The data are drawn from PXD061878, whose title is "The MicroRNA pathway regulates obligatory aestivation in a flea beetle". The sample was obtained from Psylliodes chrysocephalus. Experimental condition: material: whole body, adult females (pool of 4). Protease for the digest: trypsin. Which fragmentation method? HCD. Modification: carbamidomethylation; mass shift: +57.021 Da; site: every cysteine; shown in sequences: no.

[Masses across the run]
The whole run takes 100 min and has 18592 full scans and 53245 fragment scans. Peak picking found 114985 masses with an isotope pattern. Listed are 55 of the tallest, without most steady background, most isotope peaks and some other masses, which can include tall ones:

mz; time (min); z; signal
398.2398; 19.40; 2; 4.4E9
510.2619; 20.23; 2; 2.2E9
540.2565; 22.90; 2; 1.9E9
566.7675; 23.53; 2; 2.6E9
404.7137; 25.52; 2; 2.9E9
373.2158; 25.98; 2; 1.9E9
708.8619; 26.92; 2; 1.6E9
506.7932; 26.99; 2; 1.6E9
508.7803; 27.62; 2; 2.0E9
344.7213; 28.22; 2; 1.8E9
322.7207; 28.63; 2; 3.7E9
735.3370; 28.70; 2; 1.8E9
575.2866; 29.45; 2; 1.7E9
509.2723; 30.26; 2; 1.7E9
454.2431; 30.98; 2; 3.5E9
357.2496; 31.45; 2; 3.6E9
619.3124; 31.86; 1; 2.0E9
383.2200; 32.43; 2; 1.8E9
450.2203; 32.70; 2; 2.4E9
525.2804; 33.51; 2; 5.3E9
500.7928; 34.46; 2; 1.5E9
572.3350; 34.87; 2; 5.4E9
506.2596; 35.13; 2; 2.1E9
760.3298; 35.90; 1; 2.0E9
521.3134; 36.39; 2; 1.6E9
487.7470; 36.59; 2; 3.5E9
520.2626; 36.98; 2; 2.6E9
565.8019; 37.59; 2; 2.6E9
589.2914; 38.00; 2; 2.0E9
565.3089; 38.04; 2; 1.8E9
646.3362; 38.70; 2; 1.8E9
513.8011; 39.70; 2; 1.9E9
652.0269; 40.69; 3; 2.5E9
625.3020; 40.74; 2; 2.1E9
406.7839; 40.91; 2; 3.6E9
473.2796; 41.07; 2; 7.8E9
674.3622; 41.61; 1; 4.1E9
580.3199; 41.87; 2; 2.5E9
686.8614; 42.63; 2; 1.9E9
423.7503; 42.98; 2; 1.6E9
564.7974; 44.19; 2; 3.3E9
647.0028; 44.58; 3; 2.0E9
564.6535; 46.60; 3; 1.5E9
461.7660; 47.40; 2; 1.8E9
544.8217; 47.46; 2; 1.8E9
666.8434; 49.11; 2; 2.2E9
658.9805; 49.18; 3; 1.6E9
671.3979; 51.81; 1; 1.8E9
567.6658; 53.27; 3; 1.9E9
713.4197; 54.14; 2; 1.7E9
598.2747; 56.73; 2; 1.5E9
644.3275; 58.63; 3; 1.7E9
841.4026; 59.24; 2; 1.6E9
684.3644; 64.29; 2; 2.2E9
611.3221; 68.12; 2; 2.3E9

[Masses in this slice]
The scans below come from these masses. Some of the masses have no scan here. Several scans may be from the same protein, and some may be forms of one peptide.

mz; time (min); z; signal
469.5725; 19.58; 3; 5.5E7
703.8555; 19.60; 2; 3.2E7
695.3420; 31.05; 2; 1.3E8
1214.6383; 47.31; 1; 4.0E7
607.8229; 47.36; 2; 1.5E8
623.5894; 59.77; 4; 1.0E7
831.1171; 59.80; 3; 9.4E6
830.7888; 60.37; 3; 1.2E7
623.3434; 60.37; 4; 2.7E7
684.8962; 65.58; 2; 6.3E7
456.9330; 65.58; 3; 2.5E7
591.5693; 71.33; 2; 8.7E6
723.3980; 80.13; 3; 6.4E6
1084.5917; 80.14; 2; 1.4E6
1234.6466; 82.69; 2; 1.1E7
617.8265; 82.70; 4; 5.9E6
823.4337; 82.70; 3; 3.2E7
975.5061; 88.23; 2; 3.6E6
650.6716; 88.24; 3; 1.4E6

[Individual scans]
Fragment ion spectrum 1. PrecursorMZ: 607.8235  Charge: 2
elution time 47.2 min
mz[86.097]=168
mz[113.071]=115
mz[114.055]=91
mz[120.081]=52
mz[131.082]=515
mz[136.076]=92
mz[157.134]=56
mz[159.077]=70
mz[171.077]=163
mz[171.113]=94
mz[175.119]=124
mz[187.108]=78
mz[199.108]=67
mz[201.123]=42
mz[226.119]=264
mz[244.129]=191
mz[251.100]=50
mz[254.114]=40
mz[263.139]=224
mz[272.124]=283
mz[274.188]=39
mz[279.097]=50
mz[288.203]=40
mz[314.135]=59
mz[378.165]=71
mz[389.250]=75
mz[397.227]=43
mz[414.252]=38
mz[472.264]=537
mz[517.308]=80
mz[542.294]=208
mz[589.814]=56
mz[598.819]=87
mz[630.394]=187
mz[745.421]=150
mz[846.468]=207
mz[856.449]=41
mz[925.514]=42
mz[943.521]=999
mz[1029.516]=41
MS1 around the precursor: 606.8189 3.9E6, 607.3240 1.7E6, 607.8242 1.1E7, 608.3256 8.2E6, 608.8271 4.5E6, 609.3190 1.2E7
Peak labels:
y1	175.12
y2	288.20
y3	389.25
y4	517.31
y5	630.39
y6	745.42
y7	846.47
y8	943.52
y8 2+	472.26
b1	114.06
b2	171.08
b3	272.12
y8-H2O	925.51
y10-H2O 2+	542.29
b3-H2O	254.11
a3	244.13
parent-H2O 2+	598.82
internal GT-CO	131.08
internal GT	159.08
internal TP-CO	171.11
internal TP	199.11
internal PTD	314.14
immonium L/I	86.10
Sequence: (ac)-AGTPTDLQTLR (prob. 99%)
Protein: transketolase (PSYICH_LOCUS14143, A0A9P0DD90)

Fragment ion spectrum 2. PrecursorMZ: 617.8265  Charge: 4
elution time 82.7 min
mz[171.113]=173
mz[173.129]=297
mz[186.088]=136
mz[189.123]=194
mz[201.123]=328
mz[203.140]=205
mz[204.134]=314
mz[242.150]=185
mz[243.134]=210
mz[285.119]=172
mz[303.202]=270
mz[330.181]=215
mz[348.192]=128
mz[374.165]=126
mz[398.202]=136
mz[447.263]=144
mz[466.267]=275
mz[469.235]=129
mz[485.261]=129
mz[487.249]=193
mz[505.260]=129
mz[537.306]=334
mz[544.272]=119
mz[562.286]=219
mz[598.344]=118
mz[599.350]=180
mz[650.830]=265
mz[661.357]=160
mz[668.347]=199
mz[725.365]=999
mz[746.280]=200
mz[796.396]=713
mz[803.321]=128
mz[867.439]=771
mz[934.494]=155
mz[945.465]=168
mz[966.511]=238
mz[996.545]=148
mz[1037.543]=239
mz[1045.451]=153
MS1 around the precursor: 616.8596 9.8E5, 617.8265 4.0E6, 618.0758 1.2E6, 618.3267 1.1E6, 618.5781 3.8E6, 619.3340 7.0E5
Peak labels:
y2	204.13
y3	303.20
y4	466.27
y5	537.31
y6	668.35
y7	725.37
y8	796.40
y9	867.44
y10	966.51
y11	1037.54
b2	201.12
b3	348.19
b4	447.26
b5	562.29
b6	661.36
b3-H2O	330.18
b5-H2O	544.27
b10-H2O	945.47
a2	173.13
internal LG	171.11
internal GQ	186.09
internal GLA	242.15
Sequence: LSFVDVGTGSLGQGLAVAAGMAYVGK (prob. 99%)
Protein: transketolase (PSYICH_LOCUS14143, A0A9P0DD90)

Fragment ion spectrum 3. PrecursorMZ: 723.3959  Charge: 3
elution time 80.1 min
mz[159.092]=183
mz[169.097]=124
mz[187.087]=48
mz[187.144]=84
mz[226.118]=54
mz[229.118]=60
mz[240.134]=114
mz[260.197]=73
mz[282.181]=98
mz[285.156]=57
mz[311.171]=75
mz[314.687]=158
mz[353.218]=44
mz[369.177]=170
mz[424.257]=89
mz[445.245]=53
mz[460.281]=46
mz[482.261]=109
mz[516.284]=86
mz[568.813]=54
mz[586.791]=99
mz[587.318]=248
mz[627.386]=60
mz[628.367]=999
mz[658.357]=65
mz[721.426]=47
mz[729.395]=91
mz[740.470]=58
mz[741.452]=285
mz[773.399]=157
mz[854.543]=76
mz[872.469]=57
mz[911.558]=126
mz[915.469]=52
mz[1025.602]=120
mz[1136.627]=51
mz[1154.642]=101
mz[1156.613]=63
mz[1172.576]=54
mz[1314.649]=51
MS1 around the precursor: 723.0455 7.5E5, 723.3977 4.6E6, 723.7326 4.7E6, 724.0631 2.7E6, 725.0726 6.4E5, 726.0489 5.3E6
Peak labels:
y2	260.20
y4	460.28
y6	628.37
y6 2+	314.69
y7	741.45
y8	854.54
y9	911.56
y10	1025.60
y11	1154.64
b3	240.13
b4	311.17
b5	424.26
b6	587.32
b7	658.36
b8	729.40
b9	915.47
b13	1314.65
y11-H2O	1136.63
internal AP	169.10
internal VE	229.12
internal PAL	282.18
internal NGL	285.16
internal APAL	353.22
internal PAAE	369.18
internal PALY	445.25
internal PAAEL	482.26
internal PALYA	516.28
immonium W	159.09
Sequence: AAPALYAAWVENGLIPAAELK (prob. 98%)
Protein: transketolase (PSYICH_LOCUS14143, A0A9P0DD90)

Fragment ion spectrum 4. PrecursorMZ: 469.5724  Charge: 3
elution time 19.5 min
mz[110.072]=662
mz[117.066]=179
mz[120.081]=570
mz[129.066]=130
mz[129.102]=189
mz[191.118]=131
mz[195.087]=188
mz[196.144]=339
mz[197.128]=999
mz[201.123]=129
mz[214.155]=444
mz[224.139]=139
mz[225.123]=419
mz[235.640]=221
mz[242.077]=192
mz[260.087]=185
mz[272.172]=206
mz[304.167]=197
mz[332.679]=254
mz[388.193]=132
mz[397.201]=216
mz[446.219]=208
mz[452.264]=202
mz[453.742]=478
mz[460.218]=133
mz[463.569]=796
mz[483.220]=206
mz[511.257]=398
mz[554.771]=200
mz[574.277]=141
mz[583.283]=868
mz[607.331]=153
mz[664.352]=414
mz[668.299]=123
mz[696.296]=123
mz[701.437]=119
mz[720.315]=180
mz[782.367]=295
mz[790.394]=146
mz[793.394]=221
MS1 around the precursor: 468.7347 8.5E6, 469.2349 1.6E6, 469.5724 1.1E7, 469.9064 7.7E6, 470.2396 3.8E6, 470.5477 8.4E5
Peak labels:
y2	272.17
y4 2+	235.64
y5	607.33
y5 2+	304.17
y6	664.35
y6 2+	332.68
y7	793.39
y7 2+	397.20
y8 2+	453.74
y9 2+	511.26
y10 2+	554.77
y11 2+	583.28
y4-H2O	452.26
y7-H2O 2+	388.19
y11-H2O 2+	574.28
b2-H2O	224.14
b2-NH3	225.12
b5-H2O	483.22
b8-H2O	782.37
b9-H2O 2+	460.22
a2	214.16
parent-H2O 3+	463.57
internal GH	195.09
internal GSD-H2O	242.08
internal GSD	260.09
immonium H	110.07
Sequence: QLGSDLEGHPTPR (prob. 99%)
Protein: transketolase (PSYICH_LOCUS14143, A0A9P0DD90)

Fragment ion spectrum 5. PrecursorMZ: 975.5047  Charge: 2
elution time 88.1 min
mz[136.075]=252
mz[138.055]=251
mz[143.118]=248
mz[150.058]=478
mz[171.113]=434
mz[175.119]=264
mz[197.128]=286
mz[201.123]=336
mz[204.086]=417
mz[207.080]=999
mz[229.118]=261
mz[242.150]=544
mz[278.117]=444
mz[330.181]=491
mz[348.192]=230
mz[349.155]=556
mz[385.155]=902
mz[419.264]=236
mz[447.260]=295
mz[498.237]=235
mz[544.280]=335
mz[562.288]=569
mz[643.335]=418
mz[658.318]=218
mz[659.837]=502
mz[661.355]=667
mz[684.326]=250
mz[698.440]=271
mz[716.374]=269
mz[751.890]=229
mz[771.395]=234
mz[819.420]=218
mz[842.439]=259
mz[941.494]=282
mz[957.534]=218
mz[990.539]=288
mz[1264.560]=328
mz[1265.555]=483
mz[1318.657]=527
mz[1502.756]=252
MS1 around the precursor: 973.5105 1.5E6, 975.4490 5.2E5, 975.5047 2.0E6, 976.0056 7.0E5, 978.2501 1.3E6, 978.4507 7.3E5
Against scan 2, the neutral mass is about 518.28 Da lighter. Shared peaks include that scan's b2, b3, b4, b5 and b6. Moved by the same mass: that scan's y7 to 207.08 (y2 here), y8 to 278.12 (y3 here), y9 to 349.16 (y4 here).
Peak labels:
y1	150.06
y2	207.08
y3	278.12
y4	349.16
b2	201.12
b3	348.19
b4	447.26
b5	562.29
b6	661.36
b8	819.42
b14	1318.66
b3-H2O	330.18
b5-H2O	544.28
a4	419.26
internal LG-CO	143.12
internal LG	171.11
internal GLA	242.15
Sequence: LSFVDVGTGSLGQGLAVAAGM (prob. 99%)
Protein: transketolase (PSYICH_LOCUS14143, A0A9P0DD90)

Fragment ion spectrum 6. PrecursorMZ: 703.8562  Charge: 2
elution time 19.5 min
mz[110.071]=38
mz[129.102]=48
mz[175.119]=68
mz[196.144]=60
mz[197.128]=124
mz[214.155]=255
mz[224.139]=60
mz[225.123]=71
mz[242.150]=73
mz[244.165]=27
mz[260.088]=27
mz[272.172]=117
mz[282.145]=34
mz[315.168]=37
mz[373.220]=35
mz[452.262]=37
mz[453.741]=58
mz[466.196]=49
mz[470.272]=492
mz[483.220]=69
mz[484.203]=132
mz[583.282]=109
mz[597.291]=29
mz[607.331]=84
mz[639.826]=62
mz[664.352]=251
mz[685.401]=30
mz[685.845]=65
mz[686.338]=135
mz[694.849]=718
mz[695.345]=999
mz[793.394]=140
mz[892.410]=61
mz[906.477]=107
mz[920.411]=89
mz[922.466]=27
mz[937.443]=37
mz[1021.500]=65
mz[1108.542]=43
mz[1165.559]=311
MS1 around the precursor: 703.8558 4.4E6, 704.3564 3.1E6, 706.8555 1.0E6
Same neutral mass as scan 4, at another charge and at about the same time. Recurring here: that scan's y2, y5, y6, y7, y8 2+ and y11 2+.
Peak labels:
y1	175.12
y2	272.17
y3	373.22
y4	470.27
y5	607.33
y6	664.35
y7	793.39
y8	906.48
y8 2+	453.74
y9	1021.50
y10	1108.54
y11	1165.56
y11 2+	583.28
y12 2+	639.83
b2	242.15
b9	937.44
y4-H2O	452.26
b2-H2O	224.14
b2-NH3	225.12
b3-NH3	282.15
b5-H2O	483.22
b5-NH3	484.20
b6-NH3	597.29
b9-NH3	920.41
a2	214.16
parent-H2O 2+	694.85
parent-NH3 2+	695.35
internal GSD	260.09
immonium H	110.07
Sequence: QLGSDLEGHPTPR (prob. 99%)
Protein: transketolase (PSYICH_LOCUS14143, A0A9P0DD90)

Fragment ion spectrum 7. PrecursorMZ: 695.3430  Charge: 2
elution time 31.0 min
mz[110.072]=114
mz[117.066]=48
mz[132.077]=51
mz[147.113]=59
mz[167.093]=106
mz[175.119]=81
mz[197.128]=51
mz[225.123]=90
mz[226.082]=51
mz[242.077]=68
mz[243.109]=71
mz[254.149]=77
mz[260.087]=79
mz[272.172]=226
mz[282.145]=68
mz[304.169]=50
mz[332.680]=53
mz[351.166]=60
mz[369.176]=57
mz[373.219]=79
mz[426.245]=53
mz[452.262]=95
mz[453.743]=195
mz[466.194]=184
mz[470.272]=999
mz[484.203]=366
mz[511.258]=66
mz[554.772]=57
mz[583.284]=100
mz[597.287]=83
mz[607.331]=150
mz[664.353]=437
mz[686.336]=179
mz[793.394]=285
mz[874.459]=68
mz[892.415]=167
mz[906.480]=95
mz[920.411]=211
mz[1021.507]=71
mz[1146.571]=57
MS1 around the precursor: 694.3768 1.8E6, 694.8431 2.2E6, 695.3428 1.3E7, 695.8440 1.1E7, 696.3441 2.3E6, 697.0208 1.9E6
Against scan 4, this peptide measures about 17.02 Da lighter. Shared peaks include that scan's y5, y6, y6 2+, y7, y8 2+, y9 2+, y10 2+ and y11 2+.
Peak labels:
y1	175.12
y2	272.17
y3	373.22
y4	470.27
y5	607.33
y6	664.35
y6 2+	332.68
y7	793.39
y8	906.48
y8 2+	453.74
y9	1021.51
y9 2+	511.26
y10 2+	554.77
y11 2+	583.28
b2	225.12
b3	282.15
b4	369.18
b5	484.20
b6	597.29
b9	920.41
y4-H2O	452.26
b4-H2O	351.17
b5-H2O	466.19
a2	197.13
a3	254.15
a9	892.42
parent-H2O 2+	686.34
internal GSD-H2O	242.08
internal GSD	260.09
immonium H	110.07
Sequence: (pyro)-QLGSDLEGHPTPR (prob. 99%)
Protein: transketolase (PSYICH_LOCUS14143, A0A9P0DD90)

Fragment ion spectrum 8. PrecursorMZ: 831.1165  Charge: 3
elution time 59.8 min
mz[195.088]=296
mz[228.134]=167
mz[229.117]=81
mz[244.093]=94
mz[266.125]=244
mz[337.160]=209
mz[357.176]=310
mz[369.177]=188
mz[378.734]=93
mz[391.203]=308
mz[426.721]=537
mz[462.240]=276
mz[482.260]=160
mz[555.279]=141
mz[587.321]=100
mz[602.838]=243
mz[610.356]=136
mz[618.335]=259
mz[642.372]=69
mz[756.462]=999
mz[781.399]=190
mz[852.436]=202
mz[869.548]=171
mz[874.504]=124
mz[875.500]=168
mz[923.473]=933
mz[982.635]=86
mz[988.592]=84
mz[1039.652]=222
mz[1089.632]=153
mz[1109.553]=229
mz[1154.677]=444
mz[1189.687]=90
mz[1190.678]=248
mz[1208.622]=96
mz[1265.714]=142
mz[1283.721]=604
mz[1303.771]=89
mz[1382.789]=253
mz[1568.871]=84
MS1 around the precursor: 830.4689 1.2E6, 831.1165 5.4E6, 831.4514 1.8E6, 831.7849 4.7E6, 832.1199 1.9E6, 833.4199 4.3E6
Peak labels:
y7	756.46
y7 2+	378.73
y8	869.55
y9	982.64
y10	1039.65
y11	1154.68
y12	1283.72
y13	1382.79
y14	1568.87
b2	195.09
b3	266.13
b4	337.16
b7	618.34
b8	781.40
b8 2+	391.20
b9	852.44
b9 2+	426.72
b10	923.47
b10 2+	462.24
b11	1109.55
b11 2+	555.28
b12	1208.62
y12-H2O	1265.71
internal VE	229.12
internal PAAE	369.18
internal PAAEL	482.26
internal PALYAA	587.32
internal PAAELK	610.36
Sequence: GHAAPALYAAWVEN(deam)GLIPAAELKK (prob. 99%)
Protein: transketolase (PSYICH_LOCUS14143, A0A9P0DD90)

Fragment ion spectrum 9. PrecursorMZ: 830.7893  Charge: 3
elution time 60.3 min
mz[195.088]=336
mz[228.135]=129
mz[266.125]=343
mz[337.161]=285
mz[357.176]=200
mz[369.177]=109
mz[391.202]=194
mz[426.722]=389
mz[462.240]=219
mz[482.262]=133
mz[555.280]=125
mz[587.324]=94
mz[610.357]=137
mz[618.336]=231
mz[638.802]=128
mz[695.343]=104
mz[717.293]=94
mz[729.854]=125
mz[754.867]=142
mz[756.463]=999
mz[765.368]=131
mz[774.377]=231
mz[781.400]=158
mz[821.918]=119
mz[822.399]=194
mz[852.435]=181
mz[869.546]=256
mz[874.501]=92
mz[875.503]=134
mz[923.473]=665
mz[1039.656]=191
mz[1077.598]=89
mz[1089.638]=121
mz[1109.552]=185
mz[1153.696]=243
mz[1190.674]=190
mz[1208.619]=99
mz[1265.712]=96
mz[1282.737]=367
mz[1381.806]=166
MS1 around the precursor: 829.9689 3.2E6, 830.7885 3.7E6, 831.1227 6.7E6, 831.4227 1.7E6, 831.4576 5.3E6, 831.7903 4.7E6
Compared with scan 8, the neutral mass is about 0.98 Da lighter. Shared peaks include that scan's b10, b10 2+, b11, b11 2+, b12, y7, y8 and y10. Moved by the same mass: scan 8's y11 to 1153.70, y12 to 1282.74, y13 to 1381.81.
Peak labels:
y7	756.46
y8	869.55
y10	1039.66
y11	1153.70
y12	1282.74
y13	1381.81
y20 2+	1077.60
b2	195.09
b3	266.13
b4	337.16
b7	618.34
b8	781.40
b8 2+	391.20
b9	852.44
b9 2+	426.72
b10	923.47
b10 2+	462.24
b11	1109.55
b11 2+	555.28
b12	1208.62
b15 2+	754.87
y12-NH3	1265.71
internal PAAE	369.18
internal PAAEL	482.26
internal PAAELK	610.36
Sequence: GHAAPALYAAWVENGLIPAAELKK (prob. 99%)
Protein: transketolase (PSYICH_LOCUS14143, A0A9P0DD90)

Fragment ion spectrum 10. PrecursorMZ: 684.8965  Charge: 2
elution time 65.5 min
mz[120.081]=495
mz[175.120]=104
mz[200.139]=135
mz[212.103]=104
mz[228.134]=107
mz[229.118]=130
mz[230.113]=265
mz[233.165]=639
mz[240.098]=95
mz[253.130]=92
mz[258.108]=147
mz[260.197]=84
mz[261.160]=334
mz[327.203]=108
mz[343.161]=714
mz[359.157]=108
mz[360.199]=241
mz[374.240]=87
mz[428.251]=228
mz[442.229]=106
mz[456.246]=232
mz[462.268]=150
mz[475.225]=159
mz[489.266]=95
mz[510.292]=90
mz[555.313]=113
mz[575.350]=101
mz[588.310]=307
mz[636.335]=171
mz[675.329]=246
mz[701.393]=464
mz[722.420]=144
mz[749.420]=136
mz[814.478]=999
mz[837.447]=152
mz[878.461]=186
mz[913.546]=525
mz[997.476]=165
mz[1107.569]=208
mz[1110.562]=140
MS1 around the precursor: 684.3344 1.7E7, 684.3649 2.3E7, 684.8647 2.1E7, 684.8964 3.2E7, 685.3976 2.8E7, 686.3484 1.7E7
Peak labels:
y1	175.12
y3	360.20
y4	475.23
y5	588.31
y6	701.39
y7	814.48
y8	913.55
b2	229.12
b3	343.16
b4	456.25
b5	555.31
a4	428.25
internal NL-CO	200.14
internal NL	228.13
internal NLV	327.20
internal DNLV	442.23
Sequence: LDNLVLIIDANR (prob. 99%)
Protein: transketolase (PSYICH_LOCUS14143, A0A9P0DD90)
Likely co-fragmented peptide: FLTQEIFDNLK (2+, m/z 684.36): y2 260.20, b2 261.16, y3 374.24, y4 489.27, y5 636.34, y6 749.42, y7 878.46, y9 1107.57

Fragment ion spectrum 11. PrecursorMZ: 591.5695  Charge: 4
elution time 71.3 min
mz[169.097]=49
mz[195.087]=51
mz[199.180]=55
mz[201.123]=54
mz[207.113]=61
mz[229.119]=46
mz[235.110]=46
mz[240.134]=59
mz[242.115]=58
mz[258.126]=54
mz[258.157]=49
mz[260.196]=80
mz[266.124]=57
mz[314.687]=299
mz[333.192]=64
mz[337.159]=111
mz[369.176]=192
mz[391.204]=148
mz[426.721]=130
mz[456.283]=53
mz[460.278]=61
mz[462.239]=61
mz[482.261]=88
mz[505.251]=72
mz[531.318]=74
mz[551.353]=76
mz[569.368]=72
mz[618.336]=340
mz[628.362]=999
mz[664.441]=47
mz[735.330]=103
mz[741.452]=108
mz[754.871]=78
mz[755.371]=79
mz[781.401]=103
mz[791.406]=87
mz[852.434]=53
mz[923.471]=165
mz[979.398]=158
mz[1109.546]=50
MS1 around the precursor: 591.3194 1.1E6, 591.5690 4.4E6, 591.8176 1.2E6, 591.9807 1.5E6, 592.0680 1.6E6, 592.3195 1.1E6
Peak labels:
y2	260.20
y4	460.28
y5	531.32
y6	628.36
y6 2+	314.69
y7	741.45
y9 2+	456.28
b2	195.09
b3	266.12
b4	337.16
b6	505.25
b7	618.34
b8	781.40
b8 2+	391.20
b9	852.43
b9 2+	426.72
b10	923.47
b10 2+	462.24
b11	1109.55
b15 2+	754.87
internal AP	169.10
internal VE-CO	201.12
internal YA-CO	207.11
internal VE	229.12
internal YA	235.11
internal AAP	240.13
internal PAAE	369.18
internal PAAEL	482.26
b15 2+ isotope	755.37
Sequence: GHAAPALYAAWVENGLIPAAELK picked at isotope +1 (prob. 95%)
Protein: transketolase (PSYICH_LOCUS14143, A0A9P0DD90)

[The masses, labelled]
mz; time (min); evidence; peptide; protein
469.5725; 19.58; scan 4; QLGSDLEGHPTPR; transketolase (A0A9P0DD90)
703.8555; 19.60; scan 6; QLGSDLEGHPTPR; transketolase (A0A9P0DD90)
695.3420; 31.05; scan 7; (pyro)-QLGSDLEGHPTPR; transketolase (A0A9P0DD90)
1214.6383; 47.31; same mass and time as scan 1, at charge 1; (ac)-AGTPTDLQTLR; transketolase (A0A9P0DD90)
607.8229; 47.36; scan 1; (ac)-AGTPTDLQTLR; transketolase (A0A9P0DD90)
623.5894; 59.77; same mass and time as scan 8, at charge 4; GHAAPALYAAWVEN(deam)GLIPAAELKK; transketolase (A0A9P0DD90)
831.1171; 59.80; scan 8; GHAAPALYAAWVEN(deam)GLIPAAELKK; transketolase (A0A9P0DD90)
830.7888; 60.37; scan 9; GHAAPALYAAWVENGLIPAAELKK; transketolase (A0A9P0DD90)
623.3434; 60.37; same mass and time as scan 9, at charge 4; GHAAPALYAAWVENGLIPAAELKK; transketolase (A0A9P0DD90)
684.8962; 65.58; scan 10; LDNLVLIIDANR; transketolase (A0A9P0DD90)
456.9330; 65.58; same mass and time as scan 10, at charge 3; LDNLVLIIDANR; transketolase (A0A9P0DD90)
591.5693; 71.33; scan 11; GHAAPALYAAWVENGLIPAAELK picked at isotope +1; transketolase (A0A9P0DD90)
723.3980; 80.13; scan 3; AAPALYAAWVENGLIPAAELK; transketolase (A0A9P0DD90)
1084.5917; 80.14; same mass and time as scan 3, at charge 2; AAPALYAAWVENGLIPAAELK; transketolase (A0A9P0DD90)
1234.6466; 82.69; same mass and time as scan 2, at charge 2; LSFVDVGTGSLGQGLAVAAGMAYVGK; transketolase (A0A9P0DD90)
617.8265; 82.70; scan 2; LSFVDVGTGSLGQGLAVAAGMAYVGK; transketolase (A0A9P0DD90)
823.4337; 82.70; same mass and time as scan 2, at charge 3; LSFVDVGTGSLGQGLAVAAGMAYVGK; transketolase (A0A9P0DD90)
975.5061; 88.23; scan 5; LSFVDVGTGSLGQGLAVAAGM; transketolase (A0A9P0DD90)
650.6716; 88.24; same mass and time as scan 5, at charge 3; LSFVDVGTGSLGQGLAVAAGM; transketolase (A0A9P0DD90)

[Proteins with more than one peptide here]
- Scans 1, 2, 3, 4, 5, 6, 7, 8, 9, 10 and 11: 8 peptides of transketolase (PSYICH_LOCUS14143, A0A9P0DD90). These scans cover residues 2-12, 72-95, 98-136 and 171-182 of its 621 residues.